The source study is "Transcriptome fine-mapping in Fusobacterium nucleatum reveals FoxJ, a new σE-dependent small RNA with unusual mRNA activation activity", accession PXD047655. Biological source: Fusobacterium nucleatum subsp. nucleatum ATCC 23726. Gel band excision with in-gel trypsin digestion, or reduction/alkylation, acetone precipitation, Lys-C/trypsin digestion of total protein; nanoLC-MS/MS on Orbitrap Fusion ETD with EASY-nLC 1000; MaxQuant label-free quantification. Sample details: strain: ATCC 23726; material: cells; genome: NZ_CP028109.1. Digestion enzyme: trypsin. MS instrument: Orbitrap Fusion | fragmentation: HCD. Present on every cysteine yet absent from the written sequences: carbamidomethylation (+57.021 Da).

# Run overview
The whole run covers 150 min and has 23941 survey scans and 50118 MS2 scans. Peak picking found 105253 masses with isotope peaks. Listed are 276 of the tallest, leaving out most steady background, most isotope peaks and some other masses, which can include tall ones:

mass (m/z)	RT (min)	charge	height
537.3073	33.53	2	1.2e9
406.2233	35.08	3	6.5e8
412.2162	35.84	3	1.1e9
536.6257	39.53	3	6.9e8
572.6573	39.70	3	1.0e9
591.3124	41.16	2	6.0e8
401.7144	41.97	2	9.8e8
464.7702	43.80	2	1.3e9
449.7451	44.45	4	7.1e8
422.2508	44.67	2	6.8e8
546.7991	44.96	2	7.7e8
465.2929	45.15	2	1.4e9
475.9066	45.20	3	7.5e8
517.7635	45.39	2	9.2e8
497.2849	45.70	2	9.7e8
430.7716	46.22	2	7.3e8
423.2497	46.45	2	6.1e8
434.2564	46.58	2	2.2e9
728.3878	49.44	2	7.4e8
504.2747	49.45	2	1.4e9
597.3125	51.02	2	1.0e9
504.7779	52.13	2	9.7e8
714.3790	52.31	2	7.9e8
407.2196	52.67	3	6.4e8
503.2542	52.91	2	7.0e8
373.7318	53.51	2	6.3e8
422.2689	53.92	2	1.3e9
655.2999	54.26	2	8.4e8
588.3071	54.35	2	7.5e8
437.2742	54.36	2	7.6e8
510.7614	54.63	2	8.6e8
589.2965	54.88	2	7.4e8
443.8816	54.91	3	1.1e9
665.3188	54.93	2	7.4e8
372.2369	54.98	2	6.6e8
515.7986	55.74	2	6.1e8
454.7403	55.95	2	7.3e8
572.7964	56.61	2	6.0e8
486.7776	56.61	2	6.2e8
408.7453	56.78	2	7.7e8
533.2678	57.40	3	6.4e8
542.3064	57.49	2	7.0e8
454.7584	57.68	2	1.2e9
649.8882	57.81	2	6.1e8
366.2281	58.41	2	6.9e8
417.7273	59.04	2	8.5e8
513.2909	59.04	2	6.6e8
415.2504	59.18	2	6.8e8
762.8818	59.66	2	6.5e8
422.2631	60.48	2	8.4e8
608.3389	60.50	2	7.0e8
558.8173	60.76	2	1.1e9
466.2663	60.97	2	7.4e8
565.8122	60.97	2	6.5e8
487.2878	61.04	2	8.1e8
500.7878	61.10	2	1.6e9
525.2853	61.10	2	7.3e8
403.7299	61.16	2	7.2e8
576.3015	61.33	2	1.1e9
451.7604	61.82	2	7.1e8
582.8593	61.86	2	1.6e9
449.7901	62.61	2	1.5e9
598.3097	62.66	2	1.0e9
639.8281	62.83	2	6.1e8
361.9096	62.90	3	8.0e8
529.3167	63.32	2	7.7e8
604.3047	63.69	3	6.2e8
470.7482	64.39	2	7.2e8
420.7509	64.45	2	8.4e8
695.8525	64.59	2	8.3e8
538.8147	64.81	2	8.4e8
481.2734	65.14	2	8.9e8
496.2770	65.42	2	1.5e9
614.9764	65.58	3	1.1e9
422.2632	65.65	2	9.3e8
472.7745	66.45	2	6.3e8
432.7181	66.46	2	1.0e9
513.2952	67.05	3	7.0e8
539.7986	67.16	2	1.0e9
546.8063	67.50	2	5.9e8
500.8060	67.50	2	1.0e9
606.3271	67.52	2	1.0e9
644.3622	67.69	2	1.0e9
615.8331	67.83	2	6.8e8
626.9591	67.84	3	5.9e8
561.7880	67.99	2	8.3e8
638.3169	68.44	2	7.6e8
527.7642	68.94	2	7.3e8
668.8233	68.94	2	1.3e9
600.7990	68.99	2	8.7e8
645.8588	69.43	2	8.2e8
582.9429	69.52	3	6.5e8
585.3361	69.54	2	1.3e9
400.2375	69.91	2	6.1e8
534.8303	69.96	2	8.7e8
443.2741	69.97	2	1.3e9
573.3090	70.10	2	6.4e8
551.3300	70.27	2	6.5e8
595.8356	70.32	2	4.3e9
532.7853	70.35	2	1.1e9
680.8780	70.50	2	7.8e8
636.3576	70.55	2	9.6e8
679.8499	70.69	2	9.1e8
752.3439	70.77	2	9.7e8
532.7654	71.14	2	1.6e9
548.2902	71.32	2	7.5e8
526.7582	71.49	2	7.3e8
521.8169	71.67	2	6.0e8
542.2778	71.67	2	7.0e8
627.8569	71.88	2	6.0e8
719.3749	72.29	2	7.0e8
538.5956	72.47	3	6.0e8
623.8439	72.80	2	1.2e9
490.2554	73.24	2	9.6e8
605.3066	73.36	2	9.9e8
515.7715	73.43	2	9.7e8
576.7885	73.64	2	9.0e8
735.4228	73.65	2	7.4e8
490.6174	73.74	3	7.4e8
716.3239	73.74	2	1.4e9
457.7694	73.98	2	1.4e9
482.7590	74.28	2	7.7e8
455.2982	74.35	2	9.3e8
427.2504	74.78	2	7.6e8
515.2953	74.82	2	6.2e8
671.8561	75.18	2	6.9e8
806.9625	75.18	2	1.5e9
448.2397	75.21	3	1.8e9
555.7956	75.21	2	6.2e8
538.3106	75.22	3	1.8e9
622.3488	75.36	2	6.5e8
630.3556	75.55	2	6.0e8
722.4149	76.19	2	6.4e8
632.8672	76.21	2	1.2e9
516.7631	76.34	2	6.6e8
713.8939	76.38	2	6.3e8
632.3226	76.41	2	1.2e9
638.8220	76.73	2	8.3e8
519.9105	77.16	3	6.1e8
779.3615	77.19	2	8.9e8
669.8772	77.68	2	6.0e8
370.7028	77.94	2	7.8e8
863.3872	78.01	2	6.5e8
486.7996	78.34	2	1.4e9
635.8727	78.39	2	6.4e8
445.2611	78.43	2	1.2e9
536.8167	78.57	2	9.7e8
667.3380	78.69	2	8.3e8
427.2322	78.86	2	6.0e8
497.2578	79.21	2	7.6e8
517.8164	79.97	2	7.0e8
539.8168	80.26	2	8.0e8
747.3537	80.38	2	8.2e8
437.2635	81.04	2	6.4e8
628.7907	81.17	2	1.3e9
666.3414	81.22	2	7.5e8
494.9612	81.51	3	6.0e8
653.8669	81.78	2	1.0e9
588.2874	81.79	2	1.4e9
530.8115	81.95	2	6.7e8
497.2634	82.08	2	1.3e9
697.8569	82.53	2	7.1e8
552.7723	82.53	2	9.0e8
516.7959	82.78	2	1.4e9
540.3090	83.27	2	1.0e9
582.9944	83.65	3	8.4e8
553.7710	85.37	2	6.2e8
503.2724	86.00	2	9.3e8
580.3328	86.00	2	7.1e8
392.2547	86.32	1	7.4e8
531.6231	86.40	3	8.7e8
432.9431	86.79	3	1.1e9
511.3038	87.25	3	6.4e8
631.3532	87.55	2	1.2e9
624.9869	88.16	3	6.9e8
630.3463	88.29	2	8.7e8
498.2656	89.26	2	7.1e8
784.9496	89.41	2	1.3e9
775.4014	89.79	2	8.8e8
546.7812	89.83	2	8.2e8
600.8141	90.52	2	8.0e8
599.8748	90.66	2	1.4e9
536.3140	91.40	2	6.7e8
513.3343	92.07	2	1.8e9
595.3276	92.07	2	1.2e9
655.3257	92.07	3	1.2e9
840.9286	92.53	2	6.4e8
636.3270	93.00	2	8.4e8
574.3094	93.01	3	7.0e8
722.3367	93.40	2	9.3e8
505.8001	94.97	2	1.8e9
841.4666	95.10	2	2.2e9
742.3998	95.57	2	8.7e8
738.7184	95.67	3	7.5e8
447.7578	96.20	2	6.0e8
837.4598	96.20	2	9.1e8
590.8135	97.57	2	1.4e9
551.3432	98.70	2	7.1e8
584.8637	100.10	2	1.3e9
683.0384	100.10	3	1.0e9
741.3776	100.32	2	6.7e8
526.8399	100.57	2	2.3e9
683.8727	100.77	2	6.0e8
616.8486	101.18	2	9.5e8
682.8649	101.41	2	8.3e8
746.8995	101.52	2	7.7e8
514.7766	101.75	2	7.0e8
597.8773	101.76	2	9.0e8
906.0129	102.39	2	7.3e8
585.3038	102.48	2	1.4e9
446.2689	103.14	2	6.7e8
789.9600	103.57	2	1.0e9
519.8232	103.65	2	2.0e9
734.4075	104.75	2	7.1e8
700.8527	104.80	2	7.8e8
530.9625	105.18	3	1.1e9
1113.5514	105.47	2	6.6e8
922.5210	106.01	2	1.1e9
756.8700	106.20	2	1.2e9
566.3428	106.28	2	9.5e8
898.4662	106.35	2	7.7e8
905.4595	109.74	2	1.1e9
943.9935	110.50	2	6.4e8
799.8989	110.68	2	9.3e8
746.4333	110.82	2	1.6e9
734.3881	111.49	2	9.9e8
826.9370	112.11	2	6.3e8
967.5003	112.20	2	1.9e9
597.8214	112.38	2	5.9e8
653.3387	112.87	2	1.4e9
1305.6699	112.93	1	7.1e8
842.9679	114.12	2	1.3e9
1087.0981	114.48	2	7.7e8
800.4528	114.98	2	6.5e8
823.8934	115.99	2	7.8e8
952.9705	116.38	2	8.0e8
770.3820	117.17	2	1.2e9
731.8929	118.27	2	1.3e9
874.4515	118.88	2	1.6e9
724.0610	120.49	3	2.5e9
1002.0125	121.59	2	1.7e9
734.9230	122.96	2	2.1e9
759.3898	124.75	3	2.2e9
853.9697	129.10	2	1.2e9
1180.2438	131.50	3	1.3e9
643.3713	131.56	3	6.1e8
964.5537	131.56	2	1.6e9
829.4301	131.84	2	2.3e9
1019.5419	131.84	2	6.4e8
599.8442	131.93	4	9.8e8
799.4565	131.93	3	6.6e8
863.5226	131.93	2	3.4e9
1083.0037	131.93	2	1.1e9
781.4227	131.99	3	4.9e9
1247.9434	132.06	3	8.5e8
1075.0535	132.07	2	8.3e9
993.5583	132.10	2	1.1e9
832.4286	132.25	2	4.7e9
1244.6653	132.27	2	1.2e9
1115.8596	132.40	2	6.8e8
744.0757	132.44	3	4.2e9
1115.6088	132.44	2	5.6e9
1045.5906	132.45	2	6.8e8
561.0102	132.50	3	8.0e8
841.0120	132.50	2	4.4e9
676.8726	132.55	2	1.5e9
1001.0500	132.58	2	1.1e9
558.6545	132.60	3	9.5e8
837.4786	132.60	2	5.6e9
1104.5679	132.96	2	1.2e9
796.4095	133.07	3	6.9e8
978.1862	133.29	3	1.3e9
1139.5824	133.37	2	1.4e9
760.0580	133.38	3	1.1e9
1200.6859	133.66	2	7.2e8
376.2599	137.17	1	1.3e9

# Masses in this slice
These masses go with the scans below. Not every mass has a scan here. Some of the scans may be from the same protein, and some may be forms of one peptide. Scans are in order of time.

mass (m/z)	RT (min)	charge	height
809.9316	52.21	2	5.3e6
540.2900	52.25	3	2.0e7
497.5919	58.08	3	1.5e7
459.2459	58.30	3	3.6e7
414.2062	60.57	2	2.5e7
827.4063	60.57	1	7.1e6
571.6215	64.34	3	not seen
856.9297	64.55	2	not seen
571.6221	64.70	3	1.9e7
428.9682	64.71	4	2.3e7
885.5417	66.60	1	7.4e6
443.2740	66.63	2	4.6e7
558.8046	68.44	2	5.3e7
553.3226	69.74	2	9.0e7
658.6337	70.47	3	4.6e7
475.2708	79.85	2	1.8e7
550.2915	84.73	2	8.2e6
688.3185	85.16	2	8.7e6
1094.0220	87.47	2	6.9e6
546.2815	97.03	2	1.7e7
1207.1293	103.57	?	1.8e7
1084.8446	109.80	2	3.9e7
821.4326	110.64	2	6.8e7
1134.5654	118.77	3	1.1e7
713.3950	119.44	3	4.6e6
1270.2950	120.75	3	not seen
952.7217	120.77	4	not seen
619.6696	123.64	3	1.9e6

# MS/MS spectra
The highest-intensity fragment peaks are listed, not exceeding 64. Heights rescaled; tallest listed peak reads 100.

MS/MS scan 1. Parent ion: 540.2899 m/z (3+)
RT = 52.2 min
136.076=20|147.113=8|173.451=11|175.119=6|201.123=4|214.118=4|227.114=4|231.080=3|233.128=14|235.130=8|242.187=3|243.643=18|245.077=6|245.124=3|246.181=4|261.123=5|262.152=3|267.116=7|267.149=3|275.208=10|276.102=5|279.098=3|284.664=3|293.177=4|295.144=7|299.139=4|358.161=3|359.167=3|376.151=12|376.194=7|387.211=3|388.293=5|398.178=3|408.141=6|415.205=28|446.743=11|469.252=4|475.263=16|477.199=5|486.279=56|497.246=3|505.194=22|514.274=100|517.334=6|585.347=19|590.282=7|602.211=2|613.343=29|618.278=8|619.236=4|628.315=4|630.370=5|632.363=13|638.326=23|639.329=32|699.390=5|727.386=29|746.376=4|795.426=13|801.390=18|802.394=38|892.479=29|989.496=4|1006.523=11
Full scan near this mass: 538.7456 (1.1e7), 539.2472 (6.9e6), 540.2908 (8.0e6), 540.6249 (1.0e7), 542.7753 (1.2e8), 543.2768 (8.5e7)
Assigned peaks: 147.113 [y1], 275.208 [y2], 388.293 [y3], 517.334 [y4], 632.363 [y5], 795.426 [y6], 892.479 [y7], 446.743 [y7²⁺], 1006.523 [y8], 415.205 [b4], 514.274 [b5], 613.343 [b6], 727.386 [b7], 989.496 [y8-NH3], 227.114 [b2-NH3], 398.178 [b4-NH3], 497.246 [b5-NH3], 387.211 [a4], 486.279 [a5], 585.347 [a6], 699.390 [a7], 214.118 [int. NV], 233.128 [int. PY-CO], 242.187 [int. IK], 245.077 [int. DE], 261.123 [int. PY], 279.098 [int. YD], 358.161 [int. DEI], 376.151 [int. PYD], 408.141 [int. YDE], 505.194 [int. PYDE], 618.278 [int. PYDEI], 746.376 [int. PYDEIK], 136.076 [immonium Y]
Ranking:
1. SRGNVVNPYDEIKK (prob. 0.99)
Source protein: Methionine--tRNA ligase (metG, Q8RE57)
Probable co-eluting peptide: SGMYYVNSR (2+, m/z 538.75): 175.119 [y1], 262.152 [y2], 276.102 [b3], 376.194 [y3], 475.263 [y4], 638.326 [y5], 801.390 [y6]

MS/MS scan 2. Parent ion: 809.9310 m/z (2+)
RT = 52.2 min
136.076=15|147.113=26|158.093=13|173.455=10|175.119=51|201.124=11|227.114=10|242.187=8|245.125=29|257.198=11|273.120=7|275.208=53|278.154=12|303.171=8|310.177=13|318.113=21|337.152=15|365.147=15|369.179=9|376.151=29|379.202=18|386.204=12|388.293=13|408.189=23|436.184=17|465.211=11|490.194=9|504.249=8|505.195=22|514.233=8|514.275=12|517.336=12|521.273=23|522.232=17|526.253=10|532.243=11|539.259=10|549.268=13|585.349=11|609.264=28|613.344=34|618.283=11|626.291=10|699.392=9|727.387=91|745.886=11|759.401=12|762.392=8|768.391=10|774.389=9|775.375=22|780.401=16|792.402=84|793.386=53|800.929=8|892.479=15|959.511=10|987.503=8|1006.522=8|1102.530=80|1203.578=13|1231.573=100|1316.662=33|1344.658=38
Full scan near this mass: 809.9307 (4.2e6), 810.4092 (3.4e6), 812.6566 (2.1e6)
Same neutral mass as scan 1, at another charge and at about the same time. Recurring here: scan 1's b6, b7, y1, y2, y3, y4, y7 and y8.
Assigned peaks: 147.113 [y1], 275.208 [y2], 388.293 [y3], 517.336 [y4], 892.479 [y7], 1006.522 [y8], 514.275 [b5], 613.344 [b6], 727.387 [b7], 987.503 [b9], 1102.530 [b10], 1231.573 [b11], 1344.658 [b12], 257.198 [y2-H2O], 227.114 [b2-NH3], 585.349 [a6], 699.392 [a7], 959.511 [a9], 1203.578 [a11], 1316.662 [a12], 800.929 [precursor-H2O²⁺], 376.151 [int. PYD], 490.194 [int. NPYD], 505.195 [int. PYDE], 618.283 [int. PYDEI], 136.076 [immonium Y]
Ranking:
1. SRGNVVNPYDEIKK (prob. 0.99)
Source protein: Methionine--tRNA ligase (metG, Q8RE57)

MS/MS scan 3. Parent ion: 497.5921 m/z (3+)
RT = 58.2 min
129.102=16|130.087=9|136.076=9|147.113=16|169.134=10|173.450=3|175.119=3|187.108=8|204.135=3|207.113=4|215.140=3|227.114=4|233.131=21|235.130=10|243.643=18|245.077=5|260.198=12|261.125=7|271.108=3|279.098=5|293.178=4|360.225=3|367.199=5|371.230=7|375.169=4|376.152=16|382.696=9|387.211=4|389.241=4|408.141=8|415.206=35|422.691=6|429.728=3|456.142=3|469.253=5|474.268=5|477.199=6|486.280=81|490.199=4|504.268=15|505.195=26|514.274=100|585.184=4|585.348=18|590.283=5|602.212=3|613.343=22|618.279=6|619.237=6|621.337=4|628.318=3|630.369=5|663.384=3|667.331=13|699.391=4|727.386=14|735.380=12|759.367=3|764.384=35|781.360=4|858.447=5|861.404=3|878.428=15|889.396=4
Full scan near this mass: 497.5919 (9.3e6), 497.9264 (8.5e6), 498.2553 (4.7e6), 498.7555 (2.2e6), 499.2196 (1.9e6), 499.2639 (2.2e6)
Against scan 2, the neutral mass is about 128.09 Da lighter. The peaks in common include that scan's b5, b6, b7 and y1. Moved by the same mass: that scan's y3 to 260.198 (y2 here), y4 to 389.241 (y3 here), y7 to 764.384 (y6 here), y8 to 878.428 (y7 here).
Assigned peaks: 147.113 [y1], 260.198 [y2], 389.241 [y3], 504.268 [y4], 667.331 [y5], 764.384 [y6], 382.696 [y6²⁺], 878.428 [y7], 415.206 [b4], 514.274 [b5], 613.343 [b6], 727.386 [b7], 129.102 [y1-H2O], 130.087 [y1-NH3], 371.230 [y3-H2O], 861.404 [y7-NH3], 227.114 [b2-NH3], 387.211 [a4], 486.280 [a5], 585.348 [a6], 699.391 [a7], 233.131 [int. PY-CO], 245.077 [int. DE], 261.125 [int. PY], 279.098 [int. YD], 375.169 [int. NPY], 376.152 [int. PYD], 408.141 [int. YDE], 505.195 [int. PYDE], 618.279 [int. PYDEI], 136.076 [immonium Y]
Ranking:
1. SRGNVVNPYDEIK (prob. 0.99)
Source protein: Methionine--tRNA ligase (metG, Q8RE57)

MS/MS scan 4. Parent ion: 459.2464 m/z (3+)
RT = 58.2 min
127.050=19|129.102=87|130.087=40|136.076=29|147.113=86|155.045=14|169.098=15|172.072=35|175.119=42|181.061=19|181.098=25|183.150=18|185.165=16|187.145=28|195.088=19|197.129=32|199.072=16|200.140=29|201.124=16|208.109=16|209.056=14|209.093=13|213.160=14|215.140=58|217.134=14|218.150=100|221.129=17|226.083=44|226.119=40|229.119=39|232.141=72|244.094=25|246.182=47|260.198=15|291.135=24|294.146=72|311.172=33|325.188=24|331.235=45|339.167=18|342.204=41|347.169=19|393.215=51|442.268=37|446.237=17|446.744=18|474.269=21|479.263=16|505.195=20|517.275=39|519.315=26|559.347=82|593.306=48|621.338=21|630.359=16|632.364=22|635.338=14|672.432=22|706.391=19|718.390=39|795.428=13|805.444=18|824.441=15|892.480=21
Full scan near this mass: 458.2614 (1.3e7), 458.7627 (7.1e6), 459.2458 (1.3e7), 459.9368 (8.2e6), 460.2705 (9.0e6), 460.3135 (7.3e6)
Against scan 1, this peptide measures about 243.13 Da lighter. The peaks in common include that scan's y1, y5, y6, y7 and y7²⁺. Moved by the same mass: that scan's b4 to 172.072 (b2 here).
Assigned peaks: 147.113 [y1], 632.364 [y5], 795.428 [y6], 892.480 [y7], 446.744 [y7²⁺], 172.072 [b2], 129.102 [y1-H2O], 130.087 [y1-NH3], 155.045 [b2-NH3], 136.076 [immonium Y]
Ranking:
1. GNVVNPYDEIKK (prob. 0.90)
Source protein: Methionine--tRNA ligase (metG, Q8RE57)

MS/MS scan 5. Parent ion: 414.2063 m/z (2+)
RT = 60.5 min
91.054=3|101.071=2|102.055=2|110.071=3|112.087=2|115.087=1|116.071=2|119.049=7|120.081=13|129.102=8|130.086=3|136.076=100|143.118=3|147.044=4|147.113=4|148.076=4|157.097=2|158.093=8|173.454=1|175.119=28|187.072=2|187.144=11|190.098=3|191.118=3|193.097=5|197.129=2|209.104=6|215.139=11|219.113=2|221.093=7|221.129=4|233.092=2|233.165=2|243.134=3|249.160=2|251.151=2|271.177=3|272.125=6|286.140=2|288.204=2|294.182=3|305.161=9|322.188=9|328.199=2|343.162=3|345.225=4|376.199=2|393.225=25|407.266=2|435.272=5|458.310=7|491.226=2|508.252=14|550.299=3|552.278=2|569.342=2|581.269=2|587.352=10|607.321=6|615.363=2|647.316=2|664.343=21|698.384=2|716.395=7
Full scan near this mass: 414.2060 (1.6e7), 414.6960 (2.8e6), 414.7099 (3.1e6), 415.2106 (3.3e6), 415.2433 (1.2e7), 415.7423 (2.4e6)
Assigned peaks: 175.119 [y1], 322.188 [y2], 393.225 [y3], 508.252 [y4], 607.321 [y5], 664.343 [y6], 221.093 [b2], 158.093 [y1-NH3], 305.161 [y2-NH3], 376.199 [y3-NH3], 491.226 [y4-NH3], 647.316 [y6-NH3], 193.097 [a2], 129.102 [int. GV-CO], 157.097 [int. GV], 187.072 [int. DA], 191.118 [int. AF-CO], 219.113 [int. AF], 272.125 [int. GVD], 286.140 [int. VDA], 343.162 [int. GVDA], 112.087 [immonium R-NH3], 120.081 [immonium F], 136.076 [immonium Y]
Ranking:
1. YGVDAFR (prob. 0.99)
Source protein: Methionine--tRNA ligase (metG, Q8RE57)

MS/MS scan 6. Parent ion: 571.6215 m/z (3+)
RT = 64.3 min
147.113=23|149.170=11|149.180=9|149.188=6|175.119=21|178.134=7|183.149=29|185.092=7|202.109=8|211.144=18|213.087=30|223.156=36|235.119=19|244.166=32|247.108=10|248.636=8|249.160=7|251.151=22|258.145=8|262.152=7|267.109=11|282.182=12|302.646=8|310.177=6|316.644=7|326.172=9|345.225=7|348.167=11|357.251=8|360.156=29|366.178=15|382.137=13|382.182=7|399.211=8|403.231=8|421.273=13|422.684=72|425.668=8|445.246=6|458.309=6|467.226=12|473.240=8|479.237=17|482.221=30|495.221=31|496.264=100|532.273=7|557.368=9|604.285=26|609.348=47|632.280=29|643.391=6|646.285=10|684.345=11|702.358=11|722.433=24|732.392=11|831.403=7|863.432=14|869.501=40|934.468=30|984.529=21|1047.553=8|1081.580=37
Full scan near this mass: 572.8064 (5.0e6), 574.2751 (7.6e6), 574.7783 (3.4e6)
Assigned peaks: 175.119 [y1], 262.152 [y2], 399.211 [y3], 496.264 [y4], 248.636 [y4²⁺], 609.348 [y5], 722.433 [y6], 869.501 [y7], 984.529 [y8], 1081.580 [y9], 251.151 [b2], 366.178 [b3], 495.221 [b4], 632.280 [b5], 316.644 [b5²⁺], 422.684 [b7²⁺], 382.182 [y3-NH3], 479.237 [y4-NH3], 348.167 [b3-H2O], 223.156 [a2], 467.226 [a4], 604.285 [a5], 183.149 [int. LP-CO], 185.092 [int. PD-CO], 211.144 [int. LP], 213.087 [int. PD], 235.119 [int. HP], 267.109 [int. EH], 360.156 [int. PDF], 382.137 [int. DEH], 473.240 [int. PDFI]
Ranking:
1. HIDEHPDFILPHSR (prob. 0.99)
Source protein: Methionine--tRNA ligase (metG, Q8RE57)

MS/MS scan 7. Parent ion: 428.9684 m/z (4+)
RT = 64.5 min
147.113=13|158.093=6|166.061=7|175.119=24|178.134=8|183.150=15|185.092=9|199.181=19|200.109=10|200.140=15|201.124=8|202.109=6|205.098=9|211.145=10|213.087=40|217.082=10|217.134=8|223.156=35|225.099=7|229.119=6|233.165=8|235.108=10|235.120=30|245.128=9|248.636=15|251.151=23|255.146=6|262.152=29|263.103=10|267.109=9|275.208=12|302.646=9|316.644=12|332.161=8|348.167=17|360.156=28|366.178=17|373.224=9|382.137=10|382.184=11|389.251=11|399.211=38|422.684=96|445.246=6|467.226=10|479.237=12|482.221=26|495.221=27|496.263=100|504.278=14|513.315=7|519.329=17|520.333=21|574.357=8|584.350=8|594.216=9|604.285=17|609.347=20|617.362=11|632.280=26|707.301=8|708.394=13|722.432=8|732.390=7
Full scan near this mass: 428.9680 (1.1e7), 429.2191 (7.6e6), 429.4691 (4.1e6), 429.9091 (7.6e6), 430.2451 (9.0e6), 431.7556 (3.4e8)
Same neutral mass as scan 6, in a different charge state and at about the same time. The peaks in common include scan 6's b7²⁺, y1, y2, y3, y4, y4²⁺, y5 and y6.
Assigned peaks: 175.119 [y1], 262.152 [y2], 399.211 [y3], 200.109 [y3²⁺], 496.263 [y4], 248.636 [y4²⁺], 609.347 [y5], 722.432 [y6], 251.151 [b2], 366.178 [b3], 495.221 [b4], 632.280 [b5], 316.644 [b5²⁺], 422.684 [b7²⁺], 158.093 [y1-NH3], 245.128 [y2-NH3], 382.184 [y3-NH3], 479.237 [y4-NH3], 348.167 [b3-H2O], 223.156 [a2], 467.226 [a4], 604.285 [a5], 183.150 [int. LP-CO], 185.092 [int. PD-CO], 201.124 [int. ID-CO], 211.145 [int. LP], 213.087 [int. PD], 225.099 [int. HS], 229.119 [int. ID], 235.108 [int. DF-CO], 235.120 [int. HP], 263.103 [int. DF], 267.109 [int. EH], 360.156 [int. PDF], 382.137 [int. DEH]
Ranking:
1. HIDEHPDFILPHSR (prob. 0.99)
Source protein: Methionine--tRNA ligase (metG, Q8RE57)

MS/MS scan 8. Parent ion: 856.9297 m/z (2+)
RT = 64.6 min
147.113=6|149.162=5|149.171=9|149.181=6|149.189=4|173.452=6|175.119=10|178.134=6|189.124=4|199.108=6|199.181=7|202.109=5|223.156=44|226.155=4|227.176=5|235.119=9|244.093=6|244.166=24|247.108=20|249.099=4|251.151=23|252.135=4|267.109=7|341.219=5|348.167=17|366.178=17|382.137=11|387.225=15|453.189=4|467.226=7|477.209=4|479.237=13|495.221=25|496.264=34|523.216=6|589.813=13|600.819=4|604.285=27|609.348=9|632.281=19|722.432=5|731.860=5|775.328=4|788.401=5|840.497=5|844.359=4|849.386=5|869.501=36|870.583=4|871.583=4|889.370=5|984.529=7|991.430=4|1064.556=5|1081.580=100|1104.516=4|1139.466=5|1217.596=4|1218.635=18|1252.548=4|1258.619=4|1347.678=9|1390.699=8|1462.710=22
The same neutral mass as scan 7, at another charge and at about the same time. Recurring here: scan 7's b2, b3, b4, b5, y1, y4, y5 and y6.
Assigned peaks: 175.119 [y1], 496.264 [y4], 609.348 [y5], 722.432 [y6], 869.501 [y7], 984.529 [y8], 1081.580 [y9], 1218.635 [y10], 1347.678 [y11], 1462.710 [y12], 731.860 [y12²⁺], 788.401 [y13²⁺], 251.151 [b2], 366.178 [b3], 495.221 [b4], 632.281 [b5], 844.359 [b7], 991.430 [b8], 1104.516 [b9], 1217.596 [b10], 479.237 [y4-NH3], 1064.556 [y9-NH3], 600.819 [y10-H2O²⁺], 348.167 [b3-H2O], 477.209 [b4-H2O], 223.156 [a2], 467.226 [a4], 604.285 [a5], 199.181 [int. IL-CO], 227.176 [int. IL], 235.119 [int. HP], 249.099 [int. EH-H2O], 267.109 [int. EH], 382.137 [int. DEH]
Ranking:
1. HIDEHPDFILPHSR (prob. 0.99)
Source protein: Methionine--tRNA ligase (metG, Q8RE57)

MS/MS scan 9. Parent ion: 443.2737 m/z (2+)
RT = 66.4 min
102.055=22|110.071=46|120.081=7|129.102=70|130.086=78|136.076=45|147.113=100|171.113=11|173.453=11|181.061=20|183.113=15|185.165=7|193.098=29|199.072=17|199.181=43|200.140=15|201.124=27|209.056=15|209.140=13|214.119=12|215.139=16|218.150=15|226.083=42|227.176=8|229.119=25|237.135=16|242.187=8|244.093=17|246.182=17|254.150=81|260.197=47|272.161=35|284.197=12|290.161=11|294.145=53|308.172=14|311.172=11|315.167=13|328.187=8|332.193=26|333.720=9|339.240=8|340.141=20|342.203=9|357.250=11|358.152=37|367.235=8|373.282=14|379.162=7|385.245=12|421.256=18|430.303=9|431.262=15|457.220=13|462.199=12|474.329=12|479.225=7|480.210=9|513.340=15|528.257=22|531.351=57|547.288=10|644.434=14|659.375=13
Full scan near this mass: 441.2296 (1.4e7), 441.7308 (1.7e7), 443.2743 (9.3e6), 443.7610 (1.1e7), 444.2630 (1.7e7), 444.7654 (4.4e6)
Assigned peaks: 147.113 [y1], 218.150 [y2], 332.193 [y3], 431.262 [y4], 659.375 [y6], 227.176 [b2], 342.203 [b3], 129.102 [y1-H2O], 130.086 [y1-NH3], 200.140 [y2-H2O], 201.124 [y2-NH3], 315.167 [y3-NH3], 199.181 [a2], 328.187 [int. DIV]
Ranking:
1. ILDIVNAK (prob. 0.99)
Source protein: Methionine--tRNA ligase (metG, Q8RE57)

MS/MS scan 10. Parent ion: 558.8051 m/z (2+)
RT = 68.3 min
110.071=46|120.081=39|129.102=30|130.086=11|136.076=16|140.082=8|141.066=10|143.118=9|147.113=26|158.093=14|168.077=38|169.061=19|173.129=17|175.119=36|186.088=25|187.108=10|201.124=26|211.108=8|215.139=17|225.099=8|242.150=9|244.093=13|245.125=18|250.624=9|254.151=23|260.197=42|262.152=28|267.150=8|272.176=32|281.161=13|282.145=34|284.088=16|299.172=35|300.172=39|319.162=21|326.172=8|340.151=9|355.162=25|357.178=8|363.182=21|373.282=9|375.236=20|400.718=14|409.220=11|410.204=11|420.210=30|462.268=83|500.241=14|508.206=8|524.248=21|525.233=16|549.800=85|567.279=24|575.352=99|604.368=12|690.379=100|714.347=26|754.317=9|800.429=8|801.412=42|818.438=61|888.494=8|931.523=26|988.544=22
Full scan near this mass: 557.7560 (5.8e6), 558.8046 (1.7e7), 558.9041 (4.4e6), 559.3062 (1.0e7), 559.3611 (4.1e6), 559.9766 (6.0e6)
Assigned peaks: 175.119 [y1], 262.152 [y2], 375.236 [y3], 462.268 [y4], 575.352 [y5], 690.379 [y6], 818.438 [y7], 931.523 [y8], 988.544 [y9], 186.088 [b2], 299.172 [b3], 245.125 [y2-NH3], 800.429 [y7-H2O], 801.412 [y7-NH3], 400.718 [y7-H2O²⁺], 168.077 [b2-H2O], 169.061 [b2-NH3], 281.161 [b3-H2O], 282.145 [b3-NH3], 409.220 [b4-H2O], 410.204 [b4-NH3], 524.248 [b5-H2O], 525.233 [b5-NH3], 158.093 [a2], 549.800 [precursor-H2O²⁺], 173.129 [int. LS-CO], 201.124 [int. LS], 242.150 [int. LQ], 244.093 [int. QD], 357.178 [int. LQD]
Ranking:
1. QGLQDLSISR (prob. 0.99)
Source protein: Methionine--tRNA ligase (metG, Q8RE57)

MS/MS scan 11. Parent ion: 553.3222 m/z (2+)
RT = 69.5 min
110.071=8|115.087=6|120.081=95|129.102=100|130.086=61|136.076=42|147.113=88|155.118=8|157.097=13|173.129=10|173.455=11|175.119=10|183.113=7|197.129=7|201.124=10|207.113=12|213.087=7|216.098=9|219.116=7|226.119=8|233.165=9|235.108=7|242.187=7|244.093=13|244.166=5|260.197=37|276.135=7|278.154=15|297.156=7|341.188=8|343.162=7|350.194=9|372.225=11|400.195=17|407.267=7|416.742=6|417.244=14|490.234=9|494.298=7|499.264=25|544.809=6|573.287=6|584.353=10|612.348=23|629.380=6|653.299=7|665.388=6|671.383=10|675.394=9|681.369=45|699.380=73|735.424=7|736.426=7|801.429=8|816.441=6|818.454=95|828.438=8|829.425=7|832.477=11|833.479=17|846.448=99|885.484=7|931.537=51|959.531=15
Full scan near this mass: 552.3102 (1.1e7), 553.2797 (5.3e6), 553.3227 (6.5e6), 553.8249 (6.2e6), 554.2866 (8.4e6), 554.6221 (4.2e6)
Assigned peaks: 147.113 [y1], 260.197 [y2], 407.267 [y3], 494.298 [y4], 400.195 [b3], 499.264 [b4], 612.348 [b5], 699.380 [b6], 350.194 [b6²⁺], 846.448 [b7], 959.531 [b8], 129.102 [y1-H2O], 130.086 [y1-NH3], 242.187 [y2-H2O], 681.369 [b6-H2O], 341.188 [b6-H2O²⁺], 828.438 [b7-H2O], 829.425 [b7-NH3], 584.353 [a5], 671.383 [a6], 818.454 [a7], 931.537 [a8], 544.809 [precursor-NH3²⁺], 173.129 [int. IS-CO], 183.113 [int. IS-H2O], 201.124 [int. IS], 207.113 [int. SF-CO], 216.098 [int. NE-CO], 235.108 [int. SF], 244.093 [int. NE], 343.162 [int. NEV], 120.081 [immonium F]
Ranking:
1. RNEVISFIK (prob. 0.99)
Source protein: Methionine--tRNA ligase (metG, Q8RE57)

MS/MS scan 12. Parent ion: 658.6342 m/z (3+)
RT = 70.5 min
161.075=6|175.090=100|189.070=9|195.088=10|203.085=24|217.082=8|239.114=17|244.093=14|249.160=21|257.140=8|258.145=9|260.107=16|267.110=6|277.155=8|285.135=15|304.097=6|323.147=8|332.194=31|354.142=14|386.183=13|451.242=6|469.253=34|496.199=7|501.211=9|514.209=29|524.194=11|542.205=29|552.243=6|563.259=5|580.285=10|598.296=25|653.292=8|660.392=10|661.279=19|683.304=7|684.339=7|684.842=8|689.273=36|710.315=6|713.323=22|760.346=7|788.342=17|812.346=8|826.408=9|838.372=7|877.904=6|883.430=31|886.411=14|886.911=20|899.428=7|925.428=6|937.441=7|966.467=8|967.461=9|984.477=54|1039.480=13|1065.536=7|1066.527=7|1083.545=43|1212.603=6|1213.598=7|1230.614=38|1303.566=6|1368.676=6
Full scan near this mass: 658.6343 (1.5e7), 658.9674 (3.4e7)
Assigned peaks: 332.194 [y3], 469.253 [y4], 598.296 [y5], 713.323 [y6], 826.408 [y7], 883.430 [y8], 984.477 [y9], 1083.545 [y10], 1230.614 [y11], 684.339 [y12²⁺], 886.411 [y16²⁺], 203.085 [b2], 260.107 [b3], 258.145 [y2-NH3], 451.242 [y4-H2O], 580.285 [y5-H2O], 966.467 [y9-H2O], 1065.536 [y10-H2O], 1066.527 [y10-NH3], 1212.603 [y11-H2O], 1213.598 [y11-NH3], 877.904 [y16-NH3²⁺], 175.090 [a2], 161.075 [int. MG-CO], 189.070 [int. MG], 195.088 [int. HG], 217.082 [int. DT], 239.114 [int. TH], 257.140 [int. HF-CO], 267.110 [int. EH], 285.135 [int. HF], 304.097 [int. GMD], 323.147 [int. HGQ], 354.142 [int. DTH], 386.183 [int. THF], 501.211 [int. DTHF], 684.842 [y12²⁺ M+1], 886.911 [y16²⁺ M+1]
Ranking:
1. AMGMDTHFVTGLDEHGQK (prob. 0.99)
Source protein: Methionine--tRNA ligase (metG, Q8RE57)

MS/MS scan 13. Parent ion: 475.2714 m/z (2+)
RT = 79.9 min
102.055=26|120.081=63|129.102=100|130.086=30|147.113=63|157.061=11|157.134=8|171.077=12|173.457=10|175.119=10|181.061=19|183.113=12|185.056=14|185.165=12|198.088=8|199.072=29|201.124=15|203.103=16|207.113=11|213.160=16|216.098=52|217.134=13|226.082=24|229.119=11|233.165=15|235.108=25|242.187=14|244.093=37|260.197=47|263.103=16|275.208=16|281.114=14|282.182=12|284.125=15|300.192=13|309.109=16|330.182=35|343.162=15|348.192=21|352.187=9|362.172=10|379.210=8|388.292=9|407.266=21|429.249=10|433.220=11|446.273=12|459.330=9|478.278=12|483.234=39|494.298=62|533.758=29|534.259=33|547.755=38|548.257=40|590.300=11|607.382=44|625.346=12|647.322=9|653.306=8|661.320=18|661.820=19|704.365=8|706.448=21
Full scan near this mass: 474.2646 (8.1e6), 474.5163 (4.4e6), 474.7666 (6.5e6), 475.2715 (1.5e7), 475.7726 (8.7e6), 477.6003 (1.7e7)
Against scan 11, the neutral mass is about 156.10 Da lighter. Recurring here: that scan's y1, y2, y3 and y4. Shifted by that mass: that scan's b3 to 244.093 (b2 here), b4 to 343.162 (b3 here).
Assigned peaks: 147.113 [y1], 260.197 [y2], 407.266 [y3], 494.298 [y4], 607.382 [y5], 706.448 [y6], 244.093 [b2], 343.162 [b3], 129.102 [y1-H2O], 130.086 [y1-NH3], 242.187 [y2-H2O], 226.082 [b2-H2O], 216.098 [a2], 282.182 [int. VIS-H2O], 300.192 [int. VIS], 330.182 [int. ISF-H2O], 348.192 [int. ISF], 102.055 [immonium E], 120.081 [immonium F]
Ranking:
1. NEVISFIK (prob. 0.99)
Source protein: Methionine--tRNA ligase (metG, Q8RE57)

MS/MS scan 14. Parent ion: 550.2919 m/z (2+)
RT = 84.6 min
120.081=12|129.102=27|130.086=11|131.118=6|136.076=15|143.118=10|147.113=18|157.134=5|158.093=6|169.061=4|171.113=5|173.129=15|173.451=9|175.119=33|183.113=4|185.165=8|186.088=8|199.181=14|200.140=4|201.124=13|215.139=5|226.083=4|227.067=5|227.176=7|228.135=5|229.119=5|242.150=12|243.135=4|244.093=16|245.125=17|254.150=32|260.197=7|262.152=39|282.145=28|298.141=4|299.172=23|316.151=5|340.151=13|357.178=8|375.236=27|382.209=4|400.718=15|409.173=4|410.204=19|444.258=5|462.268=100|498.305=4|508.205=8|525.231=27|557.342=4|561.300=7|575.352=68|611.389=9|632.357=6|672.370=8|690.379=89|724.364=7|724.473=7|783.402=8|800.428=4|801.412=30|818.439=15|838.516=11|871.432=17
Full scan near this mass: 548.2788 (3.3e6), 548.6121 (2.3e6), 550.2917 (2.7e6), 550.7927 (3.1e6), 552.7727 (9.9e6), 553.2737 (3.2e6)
Compared with scan 10, this peptide measures about 17.03 Da lighter. Shared peaks include that scan's y1, y2, y3, y4, y5, y6 and y7. Shifted by that mass: that scan's b2 to 169.061, b3 to 282.145.
Assigned peaks: 175.119 [y1], 262.152 [y2], 375.236 [y3], 462.268 [y4], 575.352 [y5], 690.379 [y6], 818.439 [y7], 169.061 [b2], 282.145 [b3], 410.204 [b4], 525.231 [b5], 158.093 [y1-NH3], 245.125 [y2-NH3], 444.258 [y4-H2O], 557.342 [y5-H2O], 672.370 [y6-H2O], 800.428 [y7-H2O], 801.412 [y7-NH3], 400.718 [y7-H2O²⁺], 508.205 [b5-NH3], 254.150 [a3], 382.209 [a4], 143.118 [int. GL-CO], 171.113 [int. GL], 173.129 [int. LS-CO], 183.113 [int. LS-H2O], 201.124 [int. LS], 229.119 [int. DL], 242.150 [int. LQ], 244.093 [int. QD], 298.141 [int. DLS-H2O], 299.172 [int. GLQ], 316.151 [int. DLS], 357.178 [int. LQD]
Ranking:
1. (-17.03)-QGLQDLSISR (prob. 0.99)
Source protein: Methionine--tRNA ligase (metG, Q8RE57)

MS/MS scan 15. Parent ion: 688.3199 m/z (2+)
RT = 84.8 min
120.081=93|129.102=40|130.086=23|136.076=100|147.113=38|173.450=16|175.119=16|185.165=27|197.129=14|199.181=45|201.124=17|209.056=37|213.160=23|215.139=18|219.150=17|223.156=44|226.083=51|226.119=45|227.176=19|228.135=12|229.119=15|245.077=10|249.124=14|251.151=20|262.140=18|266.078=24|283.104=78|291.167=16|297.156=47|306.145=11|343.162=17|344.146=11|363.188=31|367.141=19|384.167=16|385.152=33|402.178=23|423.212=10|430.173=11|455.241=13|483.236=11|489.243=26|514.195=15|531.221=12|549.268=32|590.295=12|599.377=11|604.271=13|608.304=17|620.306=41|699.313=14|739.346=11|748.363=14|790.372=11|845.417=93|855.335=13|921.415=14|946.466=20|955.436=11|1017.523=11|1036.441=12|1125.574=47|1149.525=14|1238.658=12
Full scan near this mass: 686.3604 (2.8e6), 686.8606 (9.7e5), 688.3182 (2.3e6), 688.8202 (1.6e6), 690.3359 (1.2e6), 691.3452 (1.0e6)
Assigned peaks: 147.113 [y1], 262.140 [y2], 363.188 [y3], 549.268 [y4], 620.306 [y5], 748.363 [y6], 845.417 [y7], 423.212 [y7²⁺], 946.466 [y8], 226.083 [b2], 283.104 [b3], 430.173 [b4], 531.221 [b5], 129.102 [y1-H2O], 130.086 [y1-NH3], 209.056 [b2-NH3], 266.078 [b3-NH3], 514.195 [b5-NH3], 402.178 [a4], 297.156 [int. PQA], 306.145 [int. GFT], 483.236 [int. PQAW], 699.313 [int. PQAWTD], 120.081 [immonium F]
Ranking:
1. (-17.03)-QNGFTPQAWTDK (prob. 0.99)
Source protein: Methionine--tRNA ligase (metG, Q8RE57)

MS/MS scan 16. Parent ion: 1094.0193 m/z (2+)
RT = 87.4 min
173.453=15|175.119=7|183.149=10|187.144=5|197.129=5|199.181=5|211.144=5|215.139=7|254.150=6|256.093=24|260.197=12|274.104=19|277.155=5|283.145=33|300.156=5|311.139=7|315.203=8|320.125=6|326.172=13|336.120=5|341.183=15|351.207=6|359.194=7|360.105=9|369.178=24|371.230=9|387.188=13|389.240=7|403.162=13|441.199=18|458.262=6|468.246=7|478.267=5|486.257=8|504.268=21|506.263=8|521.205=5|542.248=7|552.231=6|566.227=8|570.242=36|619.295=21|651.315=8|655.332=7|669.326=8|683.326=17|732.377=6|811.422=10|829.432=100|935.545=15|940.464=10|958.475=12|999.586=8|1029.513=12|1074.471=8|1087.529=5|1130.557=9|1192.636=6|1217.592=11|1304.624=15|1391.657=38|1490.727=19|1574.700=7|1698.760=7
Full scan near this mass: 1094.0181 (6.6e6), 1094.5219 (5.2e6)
Assigned peaks: 260.197 [y2], 389.240 [y3], 504.268 [y4], 619.295 [y5], 732.377 [y6], 829.432 [y7], 958.475 [y8], 1029.513 [y9], 1130.557 [y10], 1217.592 [y11], 1304.624 [y12], 1391.657 [y13], 1490.727 [y14], 311.139 [b2], 371.230 [y3-H2O], 486.257 [y4-H2O], 811.422 [y7-H2O], 940.464 [y8-H2O], 566.227 [b5-H2O], 283.145 [a2], 183.149 [int. PI-CO], 187.144 [int. TI-CO], 197.129 [int. TI-H2O], 211.144 [int. PI], 215.139 [int. TI], 256.093 [int. N(+0.98)GT-H2O], 274.104 [int. N(+0.98)GT], 320.125 [int. FN(+0.98)G], 326.172 [int. PID], 360.105 [int. DDE], 387.188 [int. N(+0.98)GTI], 441.199 [int. PIDD], 570.242 [int. PIDDE], 683.326 [int. PIDDEI]
Ranking:
1. YFN(+0.98)GTIVSSSTAEPIDDEIK (prob. 0.95)
Source protein: a variant or close relative of Methionine--tRNA ligase (metG, Q8RE57)

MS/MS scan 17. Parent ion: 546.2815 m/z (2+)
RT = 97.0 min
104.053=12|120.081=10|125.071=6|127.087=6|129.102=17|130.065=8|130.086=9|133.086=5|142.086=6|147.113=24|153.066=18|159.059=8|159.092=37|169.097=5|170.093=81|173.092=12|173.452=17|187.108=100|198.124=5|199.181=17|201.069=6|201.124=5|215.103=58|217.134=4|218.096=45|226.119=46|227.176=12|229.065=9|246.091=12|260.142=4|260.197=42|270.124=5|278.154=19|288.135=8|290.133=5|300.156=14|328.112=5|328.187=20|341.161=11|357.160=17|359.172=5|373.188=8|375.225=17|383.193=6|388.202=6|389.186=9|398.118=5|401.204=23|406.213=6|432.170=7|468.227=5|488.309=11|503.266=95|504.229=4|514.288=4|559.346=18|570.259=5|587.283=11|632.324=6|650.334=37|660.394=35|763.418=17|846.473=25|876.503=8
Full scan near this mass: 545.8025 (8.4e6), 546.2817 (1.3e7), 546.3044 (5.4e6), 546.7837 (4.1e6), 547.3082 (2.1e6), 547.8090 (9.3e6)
Assigned peaks: 147.113 [y1], 260.197 [y2], 375.225 [y3], 488.309 [y4], 559.346 [y5], 660.394 [y6], 846.473 [y7], 246.091 [b2], 432.170 [b3], 129.102 [y1-H2O], 130.086 [y1-NH3], 229.065 [b2-NH3], 218.096 [a2], 300.156 [int. ALD], 341.161 [int. WTA-H2O], 359.172 [int. WTA], 401.204 [int. TALD], 104.053 [immonium M], 159.092 [immonium W]
Ranking:
1. NMWTALDIK (prob. 0.99)
Source protein: a variant or close relative of Methionine--tRNA ligase (metG, Q8RE57)

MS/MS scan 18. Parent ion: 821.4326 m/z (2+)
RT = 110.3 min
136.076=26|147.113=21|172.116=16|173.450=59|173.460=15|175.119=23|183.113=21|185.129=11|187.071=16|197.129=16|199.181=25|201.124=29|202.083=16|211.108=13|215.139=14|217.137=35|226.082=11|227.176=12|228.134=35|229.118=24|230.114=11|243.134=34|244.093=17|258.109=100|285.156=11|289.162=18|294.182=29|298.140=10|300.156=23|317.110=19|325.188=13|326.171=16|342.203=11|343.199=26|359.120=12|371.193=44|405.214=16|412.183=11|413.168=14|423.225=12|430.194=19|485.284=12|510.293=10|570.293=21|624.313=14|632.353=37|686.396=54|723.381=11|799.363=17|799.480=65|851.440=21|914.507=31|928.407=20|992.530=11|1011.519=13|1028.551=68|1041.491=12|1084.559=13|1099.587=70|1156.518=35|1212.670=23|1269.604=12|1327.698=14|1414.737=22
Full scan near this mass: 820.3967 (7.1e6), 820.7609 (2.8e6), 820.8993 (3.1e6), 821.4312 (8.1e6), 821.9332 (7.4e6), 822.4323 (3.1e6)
Assigned peaks: 175.119 [y1], 289.162 [y2], 686.396 [y6], 799.480 [y7], 914.507 [y8], 1028.551 [y9], 1099.587 [y10], 1212.670 [y11], 1327.698 [y12], 1414.737 [y13], 228.134 [b2], 430.194 [b4], 1011.519 [y9-NH3], 211.108 [b2-NH3], 298.140 [b3-NH3], 412.183 [b4-H2O], 413.168 [b4-NH3], 285.156 [int. LGN], 300.156 [int. DLA], 317.110 [int. NSD]
Ranking:
1. LNSDLANDLGNLLNR (prob. 0.99)
Source protein: Methionine--tRNA ligase (metG, Q8RE57)

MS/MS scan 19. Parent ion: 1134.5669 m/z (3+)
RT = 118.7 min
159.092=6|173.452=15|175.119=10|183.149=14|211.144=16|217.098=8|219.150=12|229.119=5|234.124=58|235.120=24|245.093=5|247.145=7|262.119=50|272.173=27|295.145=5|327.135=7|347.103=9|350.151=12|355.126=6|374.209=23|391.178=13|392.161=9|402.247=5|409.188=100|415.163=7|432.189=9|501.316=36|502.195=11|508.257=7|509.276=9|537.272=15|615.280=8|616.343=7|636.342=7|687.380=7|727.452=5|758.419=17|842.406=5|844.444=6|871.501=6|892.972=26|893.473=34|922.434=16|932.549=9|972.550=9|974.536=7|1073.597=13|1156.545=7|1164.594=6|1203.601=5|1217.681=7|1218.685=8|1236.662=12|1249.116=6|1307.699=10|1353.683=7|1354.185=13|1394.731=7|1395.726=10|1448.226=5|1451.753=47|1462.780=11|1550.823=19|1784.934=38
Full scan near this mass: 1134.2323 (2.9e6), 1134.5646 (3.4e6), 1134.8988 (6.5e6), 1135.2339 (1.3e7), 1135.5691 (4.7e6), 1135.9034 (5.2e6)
Assigned peaks: 175.119 [y1], 402.247 [y3], 501.316 [y4], 616.343 [y5], 687.380 [y6], 758.419 [y7], 871.501 [y8], 972.550 [y9], 1073.597 [y10], 1236.662 [y11], 1307.699 [y12], 1394.731 [y13], 1451.753 [y14], 1550.823 [y15], 844.444 [y16²⁺], 1784.934 [y17], 892.972 [y17²⁺], 1353.683 [y25²⁺], 262.119 [b2], 409.188 [b3], 508.257 [b4], 245.093 [b2-NH3], 391.178 [b3-H2O], 392.161 [b3-NH3], 1156.545 [b21-NH3²⁺], 234.124 [a2], 183.149 [int. PI-CO], 211.144 [int. PI], 219.150 [int. FV-CO], 235.120 [int. PH], 247.145 [int. FV], 295.145 [int. FF], 327.135 [int. YY], 374.209 [int. PIY], 537.272 [int. PIYY], 636.342 [int. PIYYV], 893.473 [y17²⁺ M+1], 1354.185 [y25²⁺ M+1], 1395.726 [y13 M+1]
Ranking:
1. NFFVSTPIYYVNGDPHVGSAYTTIAADVINR (prob. 0.99)
Source protein: Methionine--tRNA ligase (metG, Q8RE57)

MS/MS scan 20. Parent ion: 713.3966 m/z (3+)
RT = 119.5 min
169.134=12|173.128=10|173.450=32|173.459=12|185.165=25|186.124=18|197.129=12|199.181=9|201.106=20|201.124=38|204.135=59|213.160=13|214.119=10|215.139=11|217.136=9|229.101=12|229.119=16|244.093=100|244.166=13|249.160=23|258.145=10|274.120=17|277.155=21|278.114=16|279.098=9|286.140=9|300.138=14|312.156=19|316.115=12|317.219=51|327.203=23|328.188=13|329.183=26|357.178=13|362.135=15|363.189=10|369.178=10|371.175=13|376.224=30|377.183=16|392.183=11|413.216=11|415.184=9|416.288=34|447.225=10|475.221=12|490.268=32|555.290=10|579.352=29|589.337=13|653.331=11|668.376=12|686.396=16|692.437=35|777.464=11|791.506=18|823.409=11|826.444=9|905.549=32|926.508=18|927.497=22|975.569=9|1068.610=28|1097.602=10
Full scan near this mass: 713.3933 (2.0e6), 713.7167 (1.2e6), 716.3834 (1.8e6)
Assigned peaks: 686.396 [y6], 249.160 [b5²⁺], 926.508 [b9]
Ranking:
1. GIIGRLNSDLANDLGNLLNR (prob. 0.55)
2. PMAAILNNLSHTTIAILSEK via the M+1 peak (prob. 0.10)
The evidence is split between these peptides.
Source protein: Methionine--tRNA ligase (metG, Q8RE57), if the peptide is right

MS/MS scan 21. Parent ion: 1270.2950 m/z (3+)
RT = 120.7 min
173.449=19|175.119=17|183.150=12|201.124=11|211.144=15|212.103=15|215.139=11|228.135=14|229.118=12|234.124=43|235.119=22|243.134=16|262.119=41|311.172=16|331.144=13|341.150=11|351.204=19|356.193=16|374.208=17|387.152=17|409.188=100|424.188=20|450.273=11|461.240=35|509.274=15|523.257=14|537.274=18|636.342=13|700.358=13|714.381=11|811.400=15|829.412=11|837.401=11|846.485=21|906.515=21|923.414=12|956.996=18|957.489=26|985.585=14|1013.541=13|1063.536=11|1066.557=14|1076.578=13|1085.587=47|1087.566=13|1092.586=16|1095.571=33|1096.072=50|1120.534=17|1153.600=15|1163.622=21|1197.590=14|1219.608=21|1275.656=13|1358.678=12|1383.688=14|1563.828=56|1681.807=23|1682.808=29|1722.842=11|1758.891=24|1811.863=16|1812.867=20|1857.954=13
Assigned peaks: 906.515 [y7], 1092.586 [y9], 1163.622 [y10], 1095.571 [y20²⁺], 262.119 [b2], 409.188 [b3], 234.124 [a2], 374.208 [int. PIY], 387.152 [int. VN(+0.98)GD], 537.274 [int. PIYY], 636.342 [int. PIYYV], 1096.072 [y20²⁺ M+1]
Ranking:
1. NFFVSTPIYYVN(+0.98)GDPHVGSAYTTIAADVINRYNK via the M+1 peak (prob. 0.55)
2. NFFVSTPIYYVNGDPHVGSAYTTIAADVINRYNK via the M+2 peak (prob. 0.05)
The extra dalton could be deamidation or an isotope peak.
Source protein: Methionine--tRNA ligase (metG, Q8RE57), if the peptide is right

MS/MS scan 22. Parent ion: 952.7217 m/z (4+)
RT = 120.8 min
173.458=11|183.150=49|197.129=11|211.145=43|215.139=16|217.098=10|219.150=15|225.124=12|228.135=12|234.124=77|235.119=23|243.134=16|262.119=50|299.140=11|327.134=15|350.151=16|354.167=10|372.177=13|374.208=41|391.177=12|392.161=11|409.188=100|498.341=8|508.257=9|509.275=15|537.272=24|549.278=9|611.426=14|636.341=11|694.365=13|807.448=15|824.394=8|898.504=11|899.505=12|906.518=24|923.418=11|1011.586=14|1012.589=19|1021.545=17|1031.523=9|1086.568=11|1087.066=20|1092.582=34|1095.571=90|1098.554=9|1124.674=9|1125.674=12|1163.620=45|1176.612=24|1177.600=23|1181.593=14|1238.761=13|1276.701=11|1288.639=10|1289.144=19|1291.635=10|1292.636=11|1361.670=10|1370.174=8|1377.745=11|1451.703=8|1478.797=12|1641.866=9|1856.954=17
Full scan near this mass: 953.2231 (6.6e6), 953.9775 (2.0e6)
Relative to scan 19, the neutral mass is about 406.18 Da heavier. The peaks in common include that scan's b2, b3 and b4.
Assigned peaks: 694.365 [y5], 807.448 [y6], 906.518 [y7], 1021.545 [y8], 1092.582 [y9], 1163.620 [y10], 1276.701 [y11], 1377.745 [y12], 1478.797 [y13], 1641.866 [y14], 1856.954 [y17], 1095.571 [y20²⁺], 1181.593 [y22²⁺], 1288.639 [y24²⁺], 1370.174 [y25²⁺], 262.119 [b2], 409.188 [b3], 508.257 [b4], 1086.568 [y20-H2O²⁺], 1087.066 [y20-NH3²⁺], 1361.670 [y25-NH3²⁺], 391.177 [b3-H2O], 392.161 [b3-NH3], 234.124 [a2], 183.150 [int. PI-CO], 197.129 [int. TI-H2O], 211.145 [int. PI], 215.139 [int. TI], 228.135 [int. IN], 235.119 [int. PH], 299.140 [int. YY-CO], 327.134 [int. YY], 374.208 [int. PIY], 537.272 [int. PIYY], 549.278 [int. PHVGSA], 636.341 [int. PIYYV], 1289.144 [y24²⁺ M+1]
Ranking:
1. NFFVSTPIYYVN(+0.98)GDPHVGSAYTTIAADVINRYNK (prob. 0.90)
Source protein: Methionine--tRNA ligase (metG, Q8RE57)

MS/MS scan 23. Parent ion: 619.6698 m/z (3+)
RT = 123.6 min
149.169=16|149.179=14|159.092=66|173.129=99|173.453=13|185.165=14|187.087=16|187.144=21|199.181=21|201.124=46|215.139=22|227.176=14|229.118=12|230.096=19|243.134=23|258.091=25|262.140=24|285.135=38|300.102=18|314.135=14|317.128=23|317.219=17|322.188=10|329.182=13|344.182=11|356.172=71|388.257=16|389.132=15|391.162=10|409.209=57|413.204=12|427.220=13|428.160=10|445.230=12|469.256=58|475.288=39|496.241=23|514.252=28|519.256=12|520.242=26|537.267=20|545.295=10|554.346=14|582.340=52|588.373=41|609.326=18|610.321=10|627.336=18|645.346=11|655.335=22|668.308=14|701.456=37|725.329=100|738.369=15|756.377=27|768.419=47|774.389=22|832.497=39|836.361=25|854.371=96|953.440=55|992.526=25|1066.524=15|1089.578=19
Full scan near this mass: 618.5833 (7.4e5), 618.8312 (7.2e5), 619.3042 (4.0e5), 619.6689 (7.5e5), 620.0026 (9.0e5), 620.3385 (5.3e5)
Assigned peaks: 317.219 [y3], 388.257 [y4], 475.288 [y5], 588.373 [y6], 701.456 [y7], 832.497 [y8], 992.526 [y9], 1089.578 [y10], 545.295 [y10²⁺], 285.135 [b2], 356.172 [b3], 469.256 [b4], 582.340 [b5], 768.419 [b6], 554.346 [a5], 322.188 [int. HAI], 329.182 [int. LSAG], 389.132 [int. PCM], 159.092 [immonium W]
Ranking:
1. FHAIIWPCMLLSAGIK (prob. 0.99)
Source protein: Methionine--tRNA ligase (metG, Q8RE57)

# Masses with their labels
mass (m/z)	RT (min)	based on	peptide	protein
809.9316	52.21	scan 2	SRGNVVNPYDEIKK	metG
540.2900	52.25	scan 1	SRGNVVNPYDEIKK	metG
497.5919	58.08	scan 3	SRGNVVNPYDEIK	metG
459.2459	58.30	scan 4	GNVVNPYDEIKK	metG
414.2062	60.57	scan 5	YGVDAFR	metG
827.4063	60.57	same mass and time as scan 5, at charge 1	YGVDAFR	metG
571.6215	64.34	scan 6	HIDEHPDFILPHSR	metG
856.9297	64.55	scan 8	HIDEHPDFILPHSR	metG
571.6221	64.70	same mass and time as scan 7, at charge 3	HIDEHPDFILPHSR	metG
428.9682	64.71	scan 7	HIDEHPDFILPHSR	metG
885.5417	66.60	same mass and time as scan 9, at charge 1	ILDIVNAK	metG
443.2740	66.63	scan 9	ILDIVNAK	metG
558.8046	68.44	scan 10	QGLQDLSISR	metG
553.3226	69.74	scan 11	RNEVISFIK	metG
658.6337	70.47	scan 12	AMGMDTHFVTGLDEHGQK	metG
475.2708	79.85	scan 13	NEVISFIK	metG
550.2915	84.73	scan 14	(-17.03)-QGLQDLSISR	metG
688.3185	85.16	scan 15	(-17.03)-QNGFTPQAWTDK	metG
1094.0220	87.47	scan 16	YFN(+0.98)GTIVSSSTAEPIDDEIK	a variant or close relative of metG
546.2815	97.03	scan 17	NMWTALDIK	a variant or close relative of metG
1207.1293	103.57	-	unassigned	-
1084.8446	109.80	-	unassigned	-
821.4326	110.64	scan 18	LNSDLANDLGNLLNR	metG
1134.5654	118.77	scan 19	NFFVSTPIYYVNGDPHVGSAYTTIAADVINR	metG
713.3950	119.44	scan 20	GIIGRLNSDLANDLGNLLNR (uncertain)	metG, if the peptide is right
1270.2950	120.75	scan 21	NFFVSTPIYYVN(+0.98)GDPHVGSAYTTIAADVINRYNK via the M+1 peak (uncertain)	metG, if the peptide is right
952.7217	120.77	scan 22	NFFVSTPIYYVN(+0.98)GDPHVGSAYTTIAADVINRYNK	metG
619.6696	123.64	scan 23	FHAIIWPCMLLSAGIK	metG

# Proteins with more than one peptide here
- Scans 1, 2, 3, 4, 5, 6, 7, 8, 9, 10, 11, 12, 13, 14, 15, 16, 17, 18, 19, 22 and 23: 17 peptides of Methionine--tRNA ligase (metG, Q8RE57) or of its close relatives. Scans 20 and 21 may belong here too.